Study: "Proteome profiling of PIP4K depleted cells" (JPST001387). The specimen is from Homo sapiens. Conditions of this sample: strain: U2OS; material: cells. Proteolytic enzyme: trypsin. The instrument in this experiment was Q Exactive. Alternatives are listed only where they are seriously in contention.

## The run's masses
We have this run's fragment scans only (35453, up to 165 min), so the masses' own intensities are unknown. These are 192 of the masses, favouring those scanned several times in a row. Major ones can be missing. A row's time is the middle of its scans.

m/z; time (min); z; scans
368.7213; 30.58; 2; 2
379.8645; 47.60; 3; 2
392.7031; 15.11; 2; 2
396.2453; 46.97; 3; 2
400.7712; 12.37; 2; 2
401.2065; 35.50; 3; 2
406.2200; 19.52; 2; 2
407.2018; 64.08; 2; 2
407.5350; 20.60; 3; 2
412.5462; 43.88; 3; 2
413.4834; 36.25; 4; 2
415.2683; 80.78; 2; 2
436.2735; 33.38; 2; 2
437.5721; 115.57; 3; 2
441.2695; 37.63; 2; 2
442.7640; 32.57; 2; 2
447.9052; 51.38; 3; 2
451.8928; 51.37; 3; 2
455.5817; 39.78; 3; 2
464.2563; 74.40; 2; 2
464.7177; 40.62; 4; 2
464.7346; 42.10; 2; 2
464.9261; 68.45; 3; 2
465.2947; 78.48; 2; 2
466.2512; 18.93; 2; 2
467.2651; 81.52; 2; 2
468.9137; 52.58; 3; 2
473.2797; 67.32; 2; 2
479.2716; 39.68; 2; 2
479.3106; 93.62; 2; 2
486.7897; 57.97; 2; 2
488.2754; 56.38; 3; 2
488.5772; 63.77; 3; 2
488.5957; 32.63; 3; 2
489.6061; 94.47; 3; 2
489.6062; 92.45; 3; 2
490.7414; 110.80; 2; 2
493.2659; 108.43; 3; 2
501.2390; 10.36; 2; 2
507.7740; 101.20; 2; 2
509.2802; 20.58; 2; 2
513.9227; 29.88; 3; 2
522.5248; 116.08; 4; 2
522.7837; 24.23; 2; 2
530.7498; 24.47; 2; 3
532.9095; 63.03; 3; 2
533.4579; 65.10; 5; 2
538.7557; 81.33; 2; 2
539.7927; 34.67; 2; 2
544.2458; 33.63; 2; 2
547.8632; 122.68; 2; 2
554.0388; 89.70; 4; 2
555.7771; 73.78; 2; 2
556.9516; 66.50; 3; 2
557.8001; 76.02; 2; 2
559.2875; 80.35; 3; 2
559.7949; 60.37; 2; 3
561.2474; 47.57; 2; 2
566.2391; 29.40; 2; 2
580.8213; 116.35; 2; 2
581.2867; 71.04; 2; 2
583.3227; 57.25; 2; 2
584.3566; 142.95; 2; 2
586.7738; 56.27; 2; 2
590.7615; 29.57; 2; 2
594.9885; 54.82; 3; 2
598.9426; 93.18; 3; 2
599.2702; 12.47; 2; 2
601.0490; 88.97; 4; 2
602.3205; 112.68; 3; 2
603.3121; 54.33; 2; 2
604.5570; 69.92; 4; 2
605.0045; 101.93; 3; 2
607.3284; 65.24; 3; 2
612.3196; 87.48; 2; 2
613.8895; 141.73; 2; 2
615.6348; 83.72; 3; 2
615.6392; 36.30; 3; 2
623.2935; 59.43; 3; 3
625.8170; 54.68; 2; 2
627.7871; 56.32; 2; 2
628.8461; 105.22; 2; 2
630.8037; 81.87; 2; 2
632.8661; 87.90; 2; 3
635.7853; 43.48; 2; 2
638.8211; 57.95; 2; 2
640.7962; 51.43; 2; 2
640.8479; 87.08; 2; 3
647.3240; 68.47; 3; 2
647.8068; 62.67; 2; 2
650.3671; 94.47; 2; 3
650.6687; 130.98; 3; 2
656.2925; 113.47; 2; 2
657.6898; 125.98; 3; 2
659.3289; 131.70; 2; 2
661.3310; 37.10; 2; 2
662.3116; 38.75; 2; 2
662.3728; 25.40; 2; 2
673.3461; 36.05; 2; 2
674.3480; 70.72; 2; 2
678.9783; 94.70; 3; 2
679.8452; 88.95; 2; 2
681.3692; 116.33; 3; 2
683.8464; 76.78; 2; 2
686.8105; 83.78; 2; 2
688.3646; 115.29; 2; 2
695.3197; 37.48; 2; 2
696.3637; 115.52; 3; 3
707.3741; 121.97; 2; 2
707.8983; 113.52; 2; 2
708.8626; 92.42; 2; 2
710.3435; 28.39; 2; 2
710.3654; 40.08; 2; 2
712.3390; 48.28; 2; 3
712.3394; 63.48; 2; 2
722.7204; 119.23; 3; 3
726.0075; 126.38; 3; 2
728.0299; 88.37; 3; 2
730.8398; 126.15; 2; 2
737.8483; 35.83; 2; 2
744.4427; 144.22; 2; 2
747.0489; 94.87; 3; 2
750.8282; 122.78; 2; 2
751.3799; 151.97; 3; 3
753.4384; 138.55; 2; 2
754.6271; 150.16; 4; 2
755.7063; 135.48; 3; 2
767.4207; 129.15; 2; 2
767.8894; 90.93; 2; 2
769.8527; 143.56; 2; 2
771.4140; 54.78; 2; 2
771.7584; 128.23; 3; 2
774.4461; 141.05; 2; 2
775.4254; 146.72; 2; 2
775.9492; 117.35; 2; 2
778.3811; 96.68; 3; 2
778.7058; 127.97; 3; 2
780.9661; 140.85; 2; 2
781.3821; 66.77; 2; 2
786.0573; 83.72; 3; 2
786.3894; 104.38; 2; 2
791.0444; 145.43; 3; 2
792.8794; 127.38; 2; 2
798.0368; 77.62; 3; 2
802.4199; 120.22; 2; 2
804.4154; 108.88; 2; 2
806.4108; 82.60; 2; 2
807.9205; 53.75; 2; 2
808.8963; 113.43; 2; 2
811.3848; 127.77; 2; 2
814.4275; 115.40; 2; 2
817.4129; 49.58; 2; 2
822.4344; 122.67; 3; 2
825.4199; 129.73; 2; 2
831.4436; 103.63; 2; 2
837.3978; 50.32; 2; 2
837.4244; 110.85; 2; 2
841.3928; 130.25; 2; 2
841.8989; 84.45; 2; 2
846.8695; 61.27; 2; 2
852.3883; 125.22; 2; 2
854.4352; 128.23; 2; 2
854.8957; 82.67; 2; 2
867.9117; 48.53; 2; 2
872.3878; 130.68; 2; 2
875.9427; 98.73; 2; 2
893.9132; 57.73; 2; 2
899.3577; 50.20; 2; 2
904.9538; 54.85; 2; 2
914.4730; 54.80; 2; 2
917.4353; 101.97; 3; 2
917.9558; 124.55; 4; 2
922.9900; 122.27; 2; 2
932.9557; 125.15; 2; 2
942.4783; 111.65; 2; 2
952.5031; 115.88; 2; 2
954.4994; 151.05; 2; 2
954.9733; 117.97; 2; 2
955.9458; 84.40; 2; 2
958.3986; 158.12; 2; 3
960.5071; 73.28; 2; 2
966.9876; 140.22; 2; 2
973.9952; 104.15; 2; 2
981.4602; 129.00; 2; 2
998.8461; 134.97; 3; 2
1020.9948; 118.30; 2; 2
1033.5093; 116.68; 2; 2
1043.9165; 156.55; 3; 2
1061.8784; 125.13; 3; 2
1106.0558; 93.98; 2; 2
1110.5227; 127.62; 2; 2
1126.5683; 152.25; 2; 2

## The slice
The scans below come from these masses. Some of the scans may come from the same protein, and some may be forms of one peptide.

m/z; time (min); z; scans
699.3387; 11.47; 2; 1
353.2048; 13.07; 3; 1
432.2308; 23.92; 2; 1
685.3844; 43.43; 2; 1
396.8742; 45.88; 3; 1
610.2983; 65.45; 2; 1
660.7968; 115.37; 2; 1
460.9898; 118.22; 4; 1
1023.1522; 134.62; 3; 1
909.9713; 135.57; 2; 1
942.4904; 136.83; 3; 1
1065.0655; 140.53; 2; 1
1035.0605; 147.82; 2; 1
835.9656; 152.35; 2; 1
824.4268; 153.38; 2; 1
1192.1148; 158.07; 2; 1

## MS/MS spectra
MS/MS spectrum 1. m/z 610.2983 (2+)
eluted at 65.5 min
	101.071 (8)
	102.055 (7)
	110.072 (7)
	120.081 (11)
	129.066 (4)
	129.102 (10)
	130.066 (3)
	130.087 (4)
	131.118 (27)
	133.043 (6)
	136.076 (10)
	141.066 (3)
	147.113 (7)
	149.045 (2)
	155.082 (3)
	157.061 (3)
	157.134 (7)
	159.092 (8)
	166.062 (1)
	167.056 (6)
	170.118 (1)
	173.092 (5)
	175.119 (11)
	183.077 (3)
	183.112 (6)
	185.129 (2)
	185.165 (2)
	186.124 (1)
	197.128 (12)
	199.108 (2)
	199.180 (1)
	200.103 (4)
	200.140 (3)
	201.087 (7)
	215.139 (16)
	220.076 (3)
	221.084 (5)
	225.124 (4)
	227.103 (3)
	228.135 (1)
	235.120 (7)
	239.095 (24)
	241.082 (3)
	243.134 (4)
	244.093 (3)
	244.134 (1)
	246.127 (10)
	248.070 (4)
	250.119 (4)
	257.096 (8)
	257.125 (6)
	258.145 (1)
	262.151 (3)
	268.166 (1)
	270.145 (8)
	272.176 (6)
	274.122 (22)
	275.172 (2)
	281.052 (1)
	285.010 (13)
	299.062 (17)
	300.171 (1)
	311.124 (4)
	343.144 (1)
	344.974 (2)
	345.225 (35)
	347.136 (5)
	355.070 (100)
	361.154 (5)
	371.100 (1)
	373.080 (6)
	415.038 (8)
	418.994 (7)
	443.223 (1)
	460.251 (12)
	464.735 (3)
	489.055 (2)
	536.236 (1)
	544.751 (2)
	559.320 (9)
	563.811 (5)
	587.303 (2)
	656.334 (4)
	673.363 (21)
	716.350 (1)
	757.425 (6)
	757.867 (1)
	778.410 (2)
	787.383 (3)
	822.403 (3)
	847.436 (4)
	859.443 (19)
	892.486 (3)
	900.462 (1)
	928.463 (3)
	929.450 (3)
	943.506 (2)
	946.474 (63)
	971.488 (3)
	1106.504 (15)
Best hit: IC[Carbamidomethyl]SWNVDGLR, probability 99%
Protein: DNA repair nuclease/redox regulator APEX1 (APEX1, P27695)
Peaks accounted for:
| m/z | ion |
|---|---|
| 175.12 | y1 |
| 345.23 | y3 |
| 460.25 | y4 |
| 559.32 | y5 |
| 673.36 | y6 |
| 859.44 | y7 |
| 946.47 | y8 |
| 1106.50 | y9 |
| 274.12 | b2 |
| 361.15 | b3 |
| 443.22 | y4-17 |
| 656.33 | y6-17 |
| 928.46 | y8-18 |
| 929.45 | y8-17 |
| 464.74 | y8-18^2 |
| 544.75 | y9-18^2 |
| 343.14 | b3-18 |
| 246.13 | a2 |
| 133.04 | imm(C(cam)) |
| 159.09 | imm(W) |

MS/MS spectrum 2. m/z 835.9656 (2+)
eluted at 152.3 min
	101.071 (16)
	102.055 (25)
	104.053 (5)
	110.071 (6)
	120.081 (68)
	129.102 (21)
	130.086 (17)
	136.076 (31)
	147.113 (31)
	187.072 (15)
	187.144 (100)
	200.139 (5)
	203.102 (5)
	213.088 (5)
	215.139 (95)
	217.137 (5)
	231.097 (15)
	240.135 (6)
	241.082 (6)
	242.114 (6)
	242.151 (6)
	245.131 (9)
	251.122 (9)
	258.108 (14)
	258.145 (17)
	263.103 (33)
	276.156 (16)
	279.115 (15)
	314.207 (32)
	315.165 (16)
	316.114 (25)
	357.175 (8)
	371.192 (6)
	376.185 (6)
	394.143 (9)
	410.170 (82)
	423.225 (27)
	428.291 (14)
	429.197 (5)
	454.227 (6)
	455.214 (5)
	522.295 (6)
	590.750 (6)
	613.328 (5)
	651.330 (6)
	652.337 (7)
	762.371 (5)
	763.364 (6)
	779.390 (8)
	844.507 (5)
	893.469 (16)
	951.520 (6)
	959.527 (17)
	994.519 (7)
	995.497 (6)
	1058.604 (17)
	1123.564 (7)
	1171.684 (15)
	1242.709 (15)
Best hit: ADELALVDVLEDKLK, probability 50%; ADELALVDVIEDKLK, probability 50%
Protein: L-lactate dehydrogenase A chain (LDHA, P00338) (or a close relative)
Fragments explained for the leading candidate:
| m/z | ion |
|---|---|
| 147.11 | y1 |
| 844.51 | y7 |
| 959.53 | y8 |
| 1058.60 | y9 |
| 1171.68 | y10 |
| 1242.71 | y11 |
| 187.07 | b2 |
| 316.11 | b3 |
| 429.20 | b4 |
| 613.33 | b6 |
| 129.10 | y1-18 |
| 130.09 | y1-17 |
| 102.06 | imm(E) |

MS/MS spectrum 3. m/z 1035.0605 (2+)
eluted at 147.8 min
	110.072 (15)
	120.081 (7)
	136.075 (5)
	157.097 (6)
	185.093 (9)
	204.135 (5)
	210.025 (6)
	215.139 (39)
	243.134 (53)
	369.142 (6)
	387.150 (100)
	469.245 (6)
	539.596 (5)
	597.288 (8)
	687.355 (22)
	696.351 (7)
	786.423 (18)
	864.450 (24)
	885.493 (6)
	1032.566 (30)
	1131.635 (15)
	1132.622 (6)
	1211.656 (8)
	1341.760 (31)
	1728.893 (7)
Best hit: ELVPSSDPIVFVVGAFAHGK, probability 99%
Protein: Ribosomal RNA small subunit methyltransferase NEP1 (EMG1, Q92979)
Peaks accounted for:
| m/z | ion |
|---|---|
| 204.14 | y2 |
| 687.36 | y7 |
| 786.42 | y8 |
| 885.49 | y9 |
| 1032.57 | y10 |
| 1131.64 | y11 |
| 1341.76 | y13 |
| 864.45 | y17^2 |
| 243.13 | b2 |
| 1728.89 | b17 |
| 215.14 | a2 |
| 157.10 | int. VG |
| 185.09 | int. PS |
| 387.15 | int. PSSD |
| 597.29 | int. PSSDPI |
| 110.07 | imm(H) |
| 120.08 | imm(F) |

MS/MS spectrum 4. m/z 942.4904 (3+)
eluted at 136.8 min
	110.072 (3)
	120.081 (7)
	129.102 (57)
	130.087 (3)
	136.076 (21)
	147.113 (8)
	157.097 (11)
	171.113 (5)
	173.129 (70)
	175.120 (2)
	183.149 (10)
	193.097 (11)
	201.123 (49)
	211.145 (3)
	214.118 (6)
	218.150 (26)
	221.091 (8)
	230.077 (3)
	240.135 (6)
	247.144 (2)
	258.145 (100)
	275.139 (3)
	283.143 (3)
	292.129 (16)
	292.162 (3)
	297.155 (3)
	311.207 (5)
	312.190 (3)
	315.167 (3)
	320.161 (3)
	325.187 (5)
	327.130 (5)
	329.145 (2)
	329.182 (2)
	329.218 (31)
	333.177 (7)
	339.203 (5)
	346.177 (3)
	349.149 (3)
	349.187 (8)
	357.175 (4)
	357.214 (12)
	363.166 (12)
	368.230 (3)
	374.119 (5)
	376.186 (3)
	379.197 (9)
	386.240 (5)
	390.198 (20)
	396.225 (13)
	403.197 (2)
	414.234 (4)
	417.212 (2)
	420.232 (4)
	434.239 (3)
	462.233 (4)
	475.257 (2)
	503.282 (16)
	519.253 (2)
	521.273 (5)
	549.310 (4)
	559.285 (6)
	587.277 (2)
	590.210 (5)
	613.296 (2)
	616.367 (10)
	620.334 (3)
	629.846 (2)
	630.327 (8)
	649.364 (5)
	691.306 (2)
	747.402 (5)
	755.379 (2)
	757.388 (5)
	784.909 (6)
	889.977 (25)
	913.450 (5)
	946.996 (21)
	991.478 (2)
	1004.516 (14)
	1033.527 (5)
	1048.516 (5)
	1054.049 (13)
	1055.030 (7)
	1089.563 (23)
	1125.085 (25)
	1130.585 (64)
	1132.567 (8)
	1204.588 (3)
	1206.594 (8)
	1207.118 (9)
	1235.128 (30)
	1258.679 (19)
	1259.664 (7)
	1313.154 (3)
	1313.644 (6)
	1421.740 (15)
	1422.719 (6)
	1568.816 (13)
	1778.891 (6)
Best hit: SLGVGYAAVDNPIFYKPNTAMLLGDAK, probability 99%
Protein: NAD(P) transhydrogenase, mitochondrial (NNT, Q13423)
Peaks accounted for:
| m/z | ion |
|---|---|
| 147.11 | y1 |
| 218.15 | y2 |
| 333.18 | y3 |
| 390.20 | y4 |
| 503.28 | y5 |
| 616.37 | y6 |
| 747.40 | y7 |
| 1033.53 | y10 |
| 1130.59 | y11 |
| 1258.68 | y12 |
| 629.85 | y12^2 |
| 1421.74 | y13 |
| 1568.82 | y14 |
| 784.91 | y14^2 |
| 889.98 | y16^2 |
| 947.00 | y17^2 |
| 1054.05 | y19^2 |
| 1089.56 | y20^2 |
| 1125.09 | y21^2 |
| 1235.13 | y23^2 |
| 201.12 | b2 |
| 258.15 | b3 |
| 357.21 | b4 |
| 414.23 | b5 |
| 1004.52 | b19^2 |
| 129.10 | y1-18 |
| 130.09 | y1-17 |
| 315.17 | y3-18 |
| 240.14 | b3-18 |
| 339.20 | b4-18 |
| 396.23 | b5-18 |
| 559.29 | b6-18 |
| 630.33 | b7-18 |
| 173.13 | a2 |
| 329.22 | a4 |
| 386.24 | a5 |
| 157.10 | int. GV |
| 171.11 | int. LG |
| 183.15 | int. PI-28 |
| 193.10 | int. GY-28 |
| 211.15 | int. PI |
| 214.12 | int. GVG |
| 221.09 | int. GY |
| 230.08 | int. DN |
| 292.13 | int. GYA |
| 320.16 | int. VGY |
| 325.19 | int. NPI |
| 327.13 | int. DNP |
| 329.15 | int. VDN |
| 357.18 | int. AAVD |
| 363.17 | int. GYAA |
| 521.27 | int. PIFY |
| 120.08 | imm(F) |
| 136.08 | imm(Y) |

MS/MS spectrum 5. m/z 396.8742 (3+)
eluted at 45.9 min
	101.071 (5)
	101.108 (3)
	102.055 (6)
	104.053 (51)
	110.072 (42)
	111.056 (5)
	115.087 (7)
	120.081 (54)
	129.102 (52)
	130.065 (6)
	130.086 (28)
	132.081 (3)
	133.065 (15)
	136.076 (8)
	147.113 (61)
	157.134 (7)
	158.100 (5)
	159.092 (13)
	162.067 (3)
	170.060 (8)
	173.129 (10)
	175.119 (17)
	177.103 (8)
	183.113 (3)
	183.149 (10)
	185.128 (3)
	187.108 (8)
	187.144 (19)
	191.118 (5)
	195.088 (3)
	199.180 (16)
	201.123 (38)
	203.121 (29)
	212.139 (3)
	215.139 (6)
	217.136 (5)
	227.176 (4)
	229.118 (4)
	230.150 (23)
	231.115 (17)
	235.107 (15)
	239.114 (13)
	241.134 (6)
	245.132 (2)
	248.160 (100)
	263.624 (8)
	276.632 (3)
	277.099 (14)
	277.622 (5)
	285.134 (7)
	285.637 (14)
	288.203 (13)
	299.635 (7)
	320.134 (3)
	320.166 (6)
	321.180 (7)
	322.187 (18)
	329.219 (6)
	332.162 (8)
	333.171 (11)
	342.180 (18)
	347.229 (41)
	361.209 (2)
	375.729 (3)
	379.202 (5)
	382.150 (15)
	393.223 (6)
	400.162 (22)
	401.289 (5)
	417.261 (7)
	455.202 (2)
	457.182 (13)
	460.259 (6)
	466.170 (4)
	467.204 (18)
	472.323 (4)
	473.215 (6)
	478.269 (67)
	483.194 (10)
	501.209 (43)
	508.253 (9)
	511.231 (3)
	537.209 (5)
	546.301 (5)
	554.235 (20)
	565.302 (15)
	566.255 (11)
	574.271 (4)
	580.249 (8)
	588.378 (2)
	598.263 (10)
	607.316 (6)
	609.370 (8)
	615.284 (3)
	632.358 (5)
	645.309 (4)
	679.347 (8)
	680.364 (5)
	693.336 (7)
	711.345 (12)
Best hit: DFHTPIMVTK, probability 99%
Protein: PDZ and LIM domain protein 2 (PDLIM2, Q96JY6)
Peaks accounted for:
| m/z | ion |
|---|---|
| 147.11 | y1 |
| 248.16 | y2 |
| 347.23 | y3 |
| 478.27 | y4 |
| 400.16 | b3 |
| 501.21 | b4 |
| 598.26 | b5 |
| 299.64 | b5^2 |
| 711.35 | b6 |
| 129.10 | y1-18 |
| 130.09 | y1-17 |
| 230.15 | y2-18 |
| 329.22 | y3-18 |
| 460.26 | y4-18 |
| 382.15 | b3-18 |
| 483.19 | b4-18 |
| 580.25 | b5-18 |
| 693.34 | b6-18 |
| 235.11 | a2 |
| 473.22 | a4 |
| 173.13 | int. VT-28 |
| 183.11 | int. VT-18 |
| 201.12 | int. VT |
| 203.12 | int. MV-28 |
| 217.14 | int. IM-28 |
| 231.12 | int. MV |
| 239.11 | int. HT |
| 245.13 | int. IM |
| 285.13 | int. FH |
| 332.16 | int. MVT |
| 101.11 | imm(K) |
| 104.05 | imm(M) |
| 110.07 | imm(H) |
| 120.08 | imm(F) |

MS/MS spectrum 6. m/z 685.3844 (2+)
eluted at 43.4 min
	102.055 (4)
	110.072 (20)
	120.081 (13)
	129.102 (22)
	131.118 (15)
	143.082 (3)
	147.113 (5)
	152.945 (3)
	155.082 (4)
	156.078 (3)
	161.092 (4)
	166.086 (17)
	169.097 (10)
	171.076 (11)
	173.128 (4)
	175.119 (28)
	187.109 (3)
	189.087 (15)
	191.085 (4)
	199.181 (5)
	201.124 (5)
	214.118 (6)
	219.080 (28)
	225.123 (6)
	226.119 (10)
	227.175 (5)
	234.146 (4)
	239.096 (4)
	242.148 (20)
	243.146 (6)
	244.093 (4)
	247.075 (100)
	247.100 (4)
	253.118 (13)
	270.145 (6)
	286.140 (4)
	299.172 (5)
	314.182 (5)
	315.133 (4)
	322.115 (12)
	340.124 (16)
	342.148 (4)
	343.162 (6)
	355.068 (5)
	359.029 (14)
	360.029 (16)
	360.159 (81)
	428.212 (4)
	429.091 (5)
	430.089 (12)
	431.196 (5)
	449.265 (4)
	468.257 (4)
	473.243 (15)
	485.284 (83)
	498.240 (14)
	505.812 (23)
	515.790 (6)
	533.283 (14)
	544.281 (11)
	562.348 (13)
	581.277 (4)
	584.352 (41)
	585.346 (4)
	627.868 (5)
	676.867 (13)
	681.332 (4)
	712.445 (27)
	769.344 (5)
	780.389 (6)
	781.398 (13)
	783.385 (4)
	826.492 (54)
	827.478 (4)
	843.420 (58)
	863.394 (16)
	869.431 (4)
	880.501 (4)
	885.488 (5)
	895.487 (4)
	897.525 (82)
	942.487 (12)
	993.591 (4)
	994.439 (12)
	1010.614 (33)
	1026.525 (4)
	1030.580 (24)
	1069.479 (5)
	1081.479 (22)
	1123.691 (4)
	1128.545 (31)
Best hit: DMLLANKVPAAAR, probability 99%
Protein: Large ribosomal subunit protein uL10 (RPLP0, P05388) (or a close relative)
Peaks accounted for:
| m/z | ion |
|---|---|
| 175.12 | y1 |
| 485.28 | y5 |
| 584.35 | y6 |
| 712.45 | y7 |
| 826.49 | y8 |
| 897.53 | y9 |
| 449.27 | y9^2 |
| 1010.61 | y10 |
| 505.81 | y10^2 |
| 1123.69 | y11 |
| 562.35 | y11^2 |
| 627.87 | y12^2 |
| 247.08 | b2 |
| 360.16 | b3 |
| 473.24 | b4 |
| 544.28 | b5 |
| 885.49 | b8 |
| 468.26 | y5-17 |
| 880.50 | y9-17 |
| 993.59 | y10-17 |
| 342.15 | b3-18 |
| 219.08 | a2 |
| 676.87 | prec-17^2 |
| 143.08 | int. AA |
| 169.10 | int. PA |
| 199.18 | int. LL-28 |
| 214.12 | int. AAA |
| 227.18 | int. LL |
| 243.15 | int. NK |
| 299.17 | int. LAN |
| 314.18 | int. ANK |

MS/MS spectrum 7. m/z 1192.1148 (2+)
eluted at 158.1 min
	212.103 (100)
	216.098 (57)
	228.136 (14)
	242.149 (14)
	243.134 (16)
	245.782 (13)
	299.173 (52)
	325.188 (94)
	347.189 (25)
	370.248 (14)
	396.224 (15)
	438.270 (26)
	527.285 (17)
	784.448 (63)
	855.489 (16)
Best hit: ALNVEPDGTGLTC[Carbamidomethyl]SLAPNIISQL, probability 60%; another sequence or form, probability 40%
Protein: Peroxiredoxin-5, mitochondrial (PRDX5, P30044), if the peptide is right
Peaks accounted for:
| m/z | ion |
|---|---|
| 347.19 | y3 |
| 784.45 | y7 |
| 855.49 | y8 |
| 299.17 | b3 |
| 527.29 | b5 |
| 242.15 | y2-18 |
| 243.13 | y2-17 |
| 216.10 | int. GTG |
| 325.19 | int. PNI |
| 396.22 | int. LAPN |
| 438.27 | int. PNII |

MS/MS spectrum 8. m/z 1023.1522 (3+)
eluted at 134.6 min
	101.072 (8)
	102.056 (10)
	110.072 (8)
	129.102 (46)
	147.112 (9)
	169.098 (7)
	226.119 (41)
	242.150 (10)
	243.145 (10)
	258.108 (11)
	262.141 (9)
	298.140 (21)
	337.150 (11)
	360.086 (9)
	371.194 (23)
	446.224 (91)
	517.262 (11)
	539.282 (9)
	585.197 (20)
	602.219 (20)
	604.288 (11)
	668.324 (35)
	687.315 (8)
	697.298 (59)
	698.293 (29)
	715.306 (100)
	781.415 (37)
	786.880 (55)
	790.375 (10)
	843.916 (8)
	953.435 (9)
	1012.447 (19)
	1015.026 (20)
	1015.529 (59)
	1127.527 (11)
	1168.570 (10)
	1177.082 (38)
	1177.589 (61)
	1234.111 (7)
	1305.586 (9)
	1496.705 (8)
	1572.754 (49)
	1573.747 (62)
Best hit: C[Pyro-carbamidomethyl]SENKLPAELQELPGLSHQYWSAPSDK, probability 70%; another sequence or form, probability 30%
Protein: DNA repair nuclease/redox regulator APEX1 (APEX1, P27695), if the peptide is right
Peaks accounted for:
| m/z | ion |
|---|---|
| 147.11 | y1 |
| 262.14 | y2 |
| 446.22 | y4 |
| 517.26 | y5 |
| 604.29 | y6 |
| 790.38 | y7 |
| 953.44 | y8 |
| 1305.59 | y11 |
| 1572.75 | y14 |
| 786.88 | y14^2 |
| 1177.08 | y21^2 |
| 360.09 | b3 |
| 602.22 | b5 |
| 715.31 | b6 |
| 1012.45 | b9 |
| 129.10 | y1-18 |
| 1168.57 | y21-17^2 |
| 585.20 | b5-17 |
| 697.30 | b6-18 |
| 698.29 | b6-17 |
| 687.32 | a6 |
| 169.10 | int. PA |
| 242.15 | int. LQ |
| 243.15 | int. NK |
| 258.11 | int. QE |
| 298.14 | int. PAE |
| 371.19 | int. ELQ |
| 539.28 | int. PAELQ |
| 668.32 | int. PAELQE |
| 101.07 | imm(Q) |
| 102.06 | imm(E) |
| 110.07 | imm(H) |
| 1177.59 | y21^2+i |
| 1573.75 | y14+i |

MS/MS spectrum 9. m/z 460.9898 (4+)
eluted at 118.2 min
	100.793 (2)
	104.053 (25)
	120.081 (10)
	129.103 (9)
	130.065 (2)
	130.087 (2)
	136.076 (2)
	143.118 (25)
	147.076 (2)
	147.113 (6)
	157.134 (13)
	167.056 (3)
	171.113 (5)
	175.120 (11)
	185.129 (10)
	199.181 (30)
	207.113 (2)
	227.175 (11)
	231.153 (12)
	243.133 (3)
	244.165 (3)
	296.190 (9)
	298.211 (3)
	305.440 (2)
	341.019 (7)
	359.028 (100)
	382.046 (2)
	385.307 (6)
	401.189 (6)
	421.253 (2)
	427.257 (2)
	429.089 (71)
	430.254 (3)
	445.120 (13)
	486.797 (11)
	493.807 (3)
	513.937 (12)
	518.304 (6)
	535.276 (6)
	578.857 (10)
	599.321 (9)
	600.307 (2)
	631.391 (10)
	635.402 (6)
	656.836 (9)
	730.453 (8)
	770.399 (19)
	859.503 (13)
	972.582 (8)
Best hit: MGIGGLDKEFSDIFRR, probability 90%
Protein: Vesicle-fusing ATPase (NSF, P46459)
Peaks accounted for:
| m/z | ion |
|---|---|
| 175.12 | y1 |
| 296.19 | y4^2 |
| 535.28 | y8^2 |
| 599.32 | y9^2 |
| 656.84 | y10^2 |
| 770.40 | y13^2 |
| 513.94 | y13^3 |
| 104.05 | imm(M) |
| 120.08 | imm(F) |

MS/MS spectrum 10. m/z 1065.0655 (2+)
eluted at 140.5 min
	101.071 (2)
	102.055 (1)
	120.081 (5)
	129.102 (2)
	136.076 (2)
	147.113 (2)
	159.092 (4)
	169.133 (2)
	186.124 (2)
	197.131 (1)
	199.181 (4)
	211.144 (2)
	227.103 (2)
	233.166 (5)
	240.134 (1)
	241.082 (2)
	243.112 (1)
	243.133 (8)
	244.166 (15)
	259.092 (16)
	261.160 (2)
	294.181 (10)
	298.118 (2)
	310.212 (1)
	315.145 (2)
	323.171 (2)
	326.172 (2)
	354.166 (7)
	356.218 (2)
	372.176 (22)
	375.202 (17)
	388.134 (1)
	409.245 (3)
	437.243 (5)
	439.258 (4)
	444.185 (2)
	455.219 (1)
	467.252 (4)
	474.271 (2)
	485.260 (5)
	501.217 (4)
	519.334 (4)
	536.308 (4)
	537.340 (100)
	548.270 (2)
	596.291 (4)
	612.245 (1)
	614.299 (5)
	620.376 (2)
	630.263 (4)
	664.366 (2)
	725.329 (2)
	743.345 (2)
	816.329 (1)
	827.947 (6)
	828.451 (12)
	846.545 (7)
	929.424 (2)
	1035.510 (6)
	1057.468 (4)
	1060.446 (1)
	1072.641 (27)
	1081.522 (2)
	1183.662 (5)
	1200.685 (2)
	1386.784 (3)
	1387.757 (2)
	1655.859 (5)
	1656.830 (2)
Best hit: EELIEEWQPEPLVPPVPK, probability 99%
Protein: Serine palmitoyltransferase 1 (SPTLC1, O15269)
Peaks accounted for:
| m/z | ion |
|---|---|
| 147.11 | y1 |
| 244.17 | y2 |
| 537.34 | y5 |
| 846.55 | y8 |
| 1072.64 | y10 |
| 1386.78 | y12 |
| 259.09 | b2 |
| 372.18 | b3 |
| 485.26 | b4 |
| 614.30 | b5 |
| 743.35 | b6 |
| 929.42 | b7 |
| 129.10 | y1-18 |
| 1183.66 | y11-17 |
| 241.08 | b2-18 |
| 354.17 | b3-18 |
| 467.25 | b4-18 |
| 596.29 | b5-18 |
| 725.33 | b6-18 |
| 102.06 | a1 |
| 211.14 | int. PL |
| 227.10 | int. PE |
| 243.13 | int. EL |
| 294.18 | int. VPP |
| 310.21 | int. PLV |
| 315.15 | int. WQ |
| 356.22 | int. ELI |
| 439.26 | int. EPLV |
| 444.19 | int. EWQ |
| 536.31 | int. PEPLV |
| 101.07 | imm(Q) |
| 159.09 | imm(W) |

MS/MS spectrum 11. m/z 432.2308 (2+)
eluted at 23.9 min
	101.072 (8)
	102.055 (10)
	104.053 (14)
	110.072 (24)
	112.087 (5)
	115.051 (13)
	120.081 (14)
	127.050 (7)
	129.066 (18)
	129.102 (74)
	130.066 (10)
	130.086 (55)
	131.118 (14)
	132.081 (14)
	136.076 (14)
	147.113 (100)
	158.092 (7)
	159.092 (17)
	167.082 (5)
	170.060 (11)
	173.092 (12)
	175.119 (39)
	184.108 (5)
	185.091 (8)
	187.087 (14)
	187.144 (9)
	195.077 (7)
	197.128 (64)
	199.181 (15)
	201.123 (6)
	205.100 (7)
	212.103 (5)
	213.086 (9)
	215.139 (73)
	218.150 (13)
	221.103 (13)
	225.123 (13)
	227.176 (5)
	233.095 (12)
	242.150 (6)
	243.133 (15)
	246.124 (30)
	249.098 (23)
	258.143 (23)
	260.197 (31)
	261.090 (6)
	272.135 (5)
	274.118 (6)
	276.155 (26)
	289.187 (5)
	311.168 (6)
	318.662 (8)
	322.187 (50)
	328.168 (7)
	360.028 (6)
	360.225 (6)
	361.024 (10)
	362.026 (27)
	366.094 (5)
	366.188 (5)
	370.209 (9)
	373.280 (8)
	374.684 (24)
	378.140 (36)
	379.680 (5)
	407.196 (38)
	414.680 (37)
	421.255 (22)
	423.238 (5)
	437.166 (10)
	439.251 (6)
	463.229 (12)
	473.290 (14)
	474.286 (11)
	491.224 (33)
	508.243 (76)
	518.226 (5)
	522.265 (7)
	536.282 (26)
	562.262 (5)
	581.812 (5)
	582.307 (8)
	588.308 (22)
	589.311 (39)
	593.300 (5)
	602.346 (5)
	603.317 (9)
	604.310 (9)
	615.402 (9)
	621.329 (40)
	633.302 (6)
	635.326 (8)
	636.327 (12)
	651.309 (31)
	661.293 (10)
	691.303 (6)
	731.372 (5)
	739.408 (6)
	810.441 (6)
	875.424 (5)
Best hit: EILTMEK, probability 99%
Protein: Kinetochore protein Spc24 (SPC24, Q8NBT2)
Peaks accounted for:
| m/z | ion |
|---|---|
| 147.11 | y1 |
| 276.16 | y2 |
| 407.20 | y3 |
| 508.24 | y4 |
| 621.33 | y5 |
| 311.17 | y5^2 |
| 243.13 | b2 |
| 588.31 | b5 |
| 129.10 | y1-18 |
| 130.09 | y1-17 |
| 258.14 | y2-18 |
| 603.32 | y5-18 |
| 225.12 | b2-18 |
| 439.25 | b4-18 |
| 102.06 | a1 |
| 215.14 | a2 |
| 104.05 | imm(M) |

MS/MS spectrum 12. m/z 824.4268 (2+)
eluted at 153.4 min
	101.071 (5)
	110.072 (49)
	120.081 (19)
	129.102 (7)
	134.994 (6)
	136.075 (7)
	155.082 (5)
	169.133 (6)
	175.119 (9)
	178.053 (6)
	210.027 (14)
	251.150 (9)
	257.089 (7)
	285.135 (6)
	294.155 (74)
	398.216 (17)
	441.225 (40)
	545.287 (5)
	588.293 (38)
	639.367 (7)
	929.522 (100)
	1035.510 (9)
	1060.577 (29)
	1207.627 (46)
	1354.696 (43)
Best hit: [Carbamyl]-LHFFMPGFAPLTAR, probability 40%; another sequence or form, probability 60%
Protein: Tubulin beta-3 chain (TUBB3, Q13509), if the peptide is right
Peaks accounted for:
| m/z | ion |
|---|---|
| 175.12 | y1 |
| 929.52 | y9 |
| 1207.63 | y11 |
| 1354.70 | y12 |
| 294.16 | b2 |
| 441.23 | b3 |
| 588.29 | b4 |
| 129.10 | a1 |
| 155.08 | int. PG |
| 285.14 | int. HF |
| 110.07 | imm(H) |
| 120.08 | imm(F) |

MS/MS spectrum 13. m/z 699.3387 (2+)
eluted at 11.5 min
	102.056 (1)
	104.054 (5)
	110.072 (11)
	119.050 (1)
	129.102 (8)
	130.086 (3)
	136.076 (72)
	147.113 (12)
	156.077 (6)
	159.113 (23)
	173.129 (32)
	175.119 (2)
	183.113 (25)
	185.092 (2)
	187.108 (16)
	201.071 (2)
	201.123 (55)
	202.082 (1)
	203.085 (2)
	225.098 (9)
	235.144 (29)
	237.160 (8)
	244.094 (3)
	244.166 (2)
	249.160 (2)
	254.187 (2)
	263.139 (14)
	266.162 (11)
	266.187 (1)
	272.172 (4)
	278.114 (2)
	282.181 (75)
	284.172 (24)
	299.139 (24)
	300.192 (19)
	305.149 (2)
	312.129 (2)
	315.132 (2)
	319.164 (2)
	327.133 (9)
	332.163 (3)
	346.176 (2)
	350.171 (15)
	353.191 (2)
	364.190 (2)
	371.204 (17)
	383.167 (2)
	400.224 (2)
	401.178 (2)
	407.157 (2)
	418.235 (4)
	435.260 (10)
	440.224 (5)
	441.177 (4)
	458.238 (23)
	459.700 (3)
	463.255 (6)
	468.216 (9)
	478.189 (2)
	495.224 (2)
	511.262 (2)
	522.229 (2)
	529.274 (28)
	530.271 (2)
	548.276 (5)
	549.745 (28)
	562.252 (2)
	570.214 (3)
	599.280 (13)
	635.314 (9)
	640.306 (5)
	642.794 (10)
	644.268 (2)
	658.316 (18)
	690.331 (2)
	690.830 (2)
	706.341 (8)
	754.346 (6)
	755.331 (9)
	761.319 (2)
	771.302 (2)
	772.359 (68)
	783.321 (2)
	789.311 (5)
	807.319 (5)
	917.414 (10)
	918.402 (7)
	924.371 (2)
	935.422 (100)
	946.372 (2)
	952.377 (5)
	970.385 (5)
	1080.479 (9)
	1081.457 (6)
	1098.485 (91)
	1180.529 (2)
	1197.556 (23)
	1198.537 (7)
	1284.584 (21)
Best hit: ISVYYNEASSHK, probability 99%
Protein: Tubulin beta-3 chain (TUBB3, Q13509)
Peaks accounted for:
| m/z | ion |
|---|---|
| 147.11 | y1 |
| 284.17 | y2 |
| 371.20 | y3 |
| 458.24 | y4 |
| 529.27 | y5 |
| 658.32 | y6 |
| 772.36 | y7 |
| 935.42 | y8 |
| 468.22 | y8^2 |
| 1098.49 | y9 |
| 549.75 | y9^2 |
| 1197.56 | y10 |
| 599.28 | y10^2 |
| 1284.58 | y11 |
| 642.79 | y11^2 |
| 201.12 | b2 |
| 300.19 | b3 |
| 463.26 | b4 |
| 129.10 | y1-18 |
| 130.09 | y1-17 |
| 266.16 | y2-18 |
| 353.19 | y3-18 |
| 440.22 | y4-18 |
| 511.26 | y5-18 |
| 640.31 | y6-18 |
| 754.35 | y7-18 |
| 755.33 | y7-17 |
| 917.41 | y8-18 |
| 918.40 | y8-17 |
| 459.70 | y8-17^2 |
| 1080.48 | y9-18 |
| 1081.46 | y9-17 |
| 1180.53 | y10-17 |
| 183.11 | b2-18 |
| 282.18 | b3-18 |
| 173.13 | a2 |
| 435.26 | a4 |
| 690.33 | prec-18^2 |
| 690.83 | prec-17^2 |
| 159.11 | int. SV-28 |
| 187.11 | int. SV |
| 225.10 | int. SH |
| 235.14 | int. VY-28 |
| 244.09 | int. NE |
| 263.14 | int. VY |
| 278.11 | int. YN |
| 299.14 | int. YY-28 |
| 312.13 | int. SSH |
| 315.13 | int. NEA |
| 327.13 | int. YY |
| 332.16 | int. SVY-18 |
| 350.17 | int. SVY |
| 383.17 | int. ASSH |
| 407.16 | int. YNE |
| 441.18 | int. YYN |
| 102.06 | imm(E) |
| 110.07 | imm(H) |
| 136.08 | imm(Y) |

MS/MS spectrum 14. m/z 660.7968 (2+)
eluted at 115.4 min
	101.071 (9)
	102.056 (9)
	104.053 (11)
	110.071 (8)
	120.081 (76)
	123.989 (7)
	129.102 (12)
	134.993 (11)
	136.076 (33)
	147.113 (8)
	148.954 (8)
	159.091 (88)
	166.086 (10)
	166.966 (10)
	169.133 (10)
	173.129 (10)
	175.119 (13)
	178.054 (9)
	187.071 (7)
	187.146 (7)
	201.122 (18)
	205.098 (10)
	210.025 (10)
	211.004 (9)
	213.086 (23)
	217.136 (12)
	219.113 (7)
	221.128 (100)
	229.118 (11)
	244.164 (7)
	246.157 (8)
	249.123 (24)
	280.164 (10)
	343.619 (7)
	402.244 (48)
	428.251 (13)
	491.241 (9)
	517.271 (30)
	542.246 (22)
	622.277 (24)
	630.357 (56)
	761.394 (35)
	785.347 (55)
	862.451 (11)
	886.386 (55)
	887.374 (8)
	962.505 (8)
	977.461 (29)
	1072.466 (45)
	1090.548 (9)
Best hit: TFWTYMMNAR, probability 99%
Protein: DNA repair nuclease/redox regulator APEX1 (APEX1, P27695)
Peaks accounted for:
| m/z | ion |
|---|---|
| 175.12 | y1 |
| 246.16 | y2 |
| 491.24 | y4 |
| 622.28 | y5 |
| 785.35 | y6 |
| 886.39 | y7 |
| 1072.47 | y8 |
| 249.12 | b2 |
| 221.13 | a2 |
| 104.05 | imm(M) |
| 120.08 | imm(F) |
| 136.08 | imm(Y) |
| 159.09 | imm(W) |

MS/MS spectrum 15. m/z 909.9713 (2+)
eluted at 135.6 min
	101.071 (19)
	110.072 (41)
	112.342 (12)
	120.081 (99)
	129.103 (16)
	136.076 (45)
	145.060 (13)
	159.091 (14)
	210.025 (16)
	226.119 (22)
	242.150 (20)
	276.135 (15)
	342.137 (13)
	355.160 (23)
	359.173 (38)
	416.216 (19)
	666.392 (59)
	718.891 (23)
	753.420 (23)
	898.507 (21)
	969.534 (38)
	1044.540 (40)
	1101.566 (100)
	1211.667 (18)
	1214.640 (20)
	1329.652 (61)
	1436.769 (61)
Best hit: AGFTIDLGSGFSPPTPVR, probability 90%
Protein: Armadillo repeat-containing X-linked protein 2 (ARMCX2, Q7L311)
Peaks accounted for:
| m/z | ion |
|---|---|
| 666.39 | y6 |
| 753.42 | y7 |
| 1044.54 | y10 |
| 1101.57 | y11 |
| 1214.64 | y12 |
| 276.14 | b3 |
| 359.17 | b4-18 |
| 1329.65 | b14-18 |
| 101.07 | a2 |
| 145.06 | int. GS |
| 120.08 | imm(F) |

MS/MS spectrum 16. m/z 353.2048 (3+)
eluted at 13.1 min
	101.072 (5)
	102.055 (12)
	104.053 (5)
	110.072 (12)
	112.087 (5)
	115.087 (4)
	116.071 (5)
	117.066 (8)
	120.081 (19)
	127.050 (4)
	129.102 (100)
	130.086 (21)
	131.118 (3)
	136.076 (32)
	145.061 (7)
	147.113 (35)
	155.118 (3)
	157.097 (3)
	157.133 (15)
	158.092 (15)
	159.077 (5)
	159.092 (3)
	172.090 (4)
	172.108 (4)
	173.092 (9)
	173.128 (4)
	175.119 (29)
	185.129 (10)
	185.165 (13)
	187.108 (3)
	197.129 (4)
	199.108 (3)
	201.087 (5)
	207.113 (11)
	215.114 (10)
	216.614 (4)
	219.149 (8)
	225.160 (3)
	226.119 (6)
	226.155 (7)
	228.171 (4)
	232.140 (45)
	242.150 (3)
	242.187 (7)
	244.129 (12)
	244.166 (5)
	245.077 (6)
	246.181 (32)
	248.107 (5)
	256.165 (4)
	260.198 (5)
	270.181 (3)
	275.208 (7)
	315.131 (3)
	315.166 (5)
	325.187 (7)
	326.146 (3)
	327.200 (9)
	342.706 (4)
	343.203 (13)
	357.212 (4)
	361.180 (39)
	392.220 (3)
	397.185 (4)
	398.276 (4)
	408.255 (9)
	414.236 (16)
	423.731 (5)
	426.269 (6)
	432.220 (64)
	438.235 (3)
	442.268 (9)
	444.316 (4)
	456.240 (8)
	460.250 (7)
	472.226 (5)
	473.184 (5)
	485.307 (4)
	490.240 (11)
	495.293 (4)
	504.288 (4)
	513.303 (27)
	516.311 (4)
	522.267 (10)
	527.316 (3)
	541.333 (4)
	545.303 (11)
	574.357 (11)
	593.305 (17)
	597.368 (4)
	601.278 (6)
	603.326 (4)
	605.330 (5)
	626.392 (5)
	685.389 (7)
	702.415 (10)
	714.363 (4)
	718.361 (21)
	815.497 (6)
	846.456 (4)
Best hit: DKVVALAEGR, probability 99%
Protein: ADP-ribosylation factor GTPase-activating protein 1 (ARFGAP1, Q8N6T3)
Peaks accounted for:
| m/z | ion |
|---|---|
| 175.12 | y1 |
| 232.14 | y2 |
| 361.18 | y3 |
| 432.22 | y4 |
| 216.61 | y4^2 |
| 545.30 | y5 |
| 244.13 | b2 |
| 343.20 | b3 |
| 442.27 | b4 |
| 513.30 | b5 |
| 626.39 | b6 |
| 158.09 | y1-17 |
| 215.11 | y2-17 |
| 172.09 | y3-18^2 |
| 226.12 | b2-18 |
| 325.19 | b3-18 |
| 495.29 | b5-18 |
| 485.31 | a5 |
| 256.17 | int. ALA |
| 270.18 | int. VVA |
| 398.28 | int. KVVA |
| 102.06 | imm(E) |
| 112.09 | imm(R-17) |

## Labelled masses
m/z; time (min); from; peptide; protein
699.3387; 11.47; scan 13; ISVYYNEASSHK; TUBB3
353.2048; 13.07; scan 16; DKVVALAEGR; ARFGAP1
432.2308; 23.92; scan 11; EILTMEK; SPC24
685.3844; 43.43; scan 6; DMLLANKVPAAAR; RPLP0 (or a close relative)
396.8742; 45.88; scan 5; DFHTPIMVTK; PDLIM2
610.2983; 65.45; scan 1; IC[Carbamidomethyl]SWNVDGLR; APEX1
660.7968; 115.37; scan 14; TFWTYMMNAR; APEX1
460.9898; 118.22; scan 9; MGIGGLDKEFSDIFRR; NSF
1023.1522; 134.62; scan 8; C[Pyro-carbamidomethyl]SENKLPAELQELPGLSHQYWSAPSDK (uncertain); APEX1, if the peptide is right
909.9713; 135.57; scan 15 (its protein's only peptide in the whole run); AGFTIDLGSGFSPPTPVR; ARMCX2 (rests on one peptide)
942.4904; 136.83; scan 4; SLGVGYAAVDNPIFYKPNTAMLLGDAK; NNT
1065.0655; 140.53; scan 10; EELIEEWQPEPLVPPVPK; SPTLC1
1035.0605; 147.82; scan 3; ELVPSSDPIVFVVGAFAHGK; EMG1
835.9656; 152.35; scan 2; ADELALVDVLEDKLK (I or L uncertain); LDHA (or a close relative)
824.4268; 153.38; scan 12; [Carbamyl]-LHFFMPGFAPLTAR (only a guess); TUBB3, if the peptide is right
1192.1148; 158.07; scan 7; ALNVEPDGTGLTC[Carbamidomethyl]SLAPNIISQL (uncertain); PRDX5, if the peptide is right

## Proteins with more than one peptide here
- Scans 1 and 14: 2 peptides of DNA repair nuclease/redox regulator APEX1 (APEX1, P27695). These scans cover residues 64-73 and 265-274 of its 318 residues. Scan 8 may belong here too.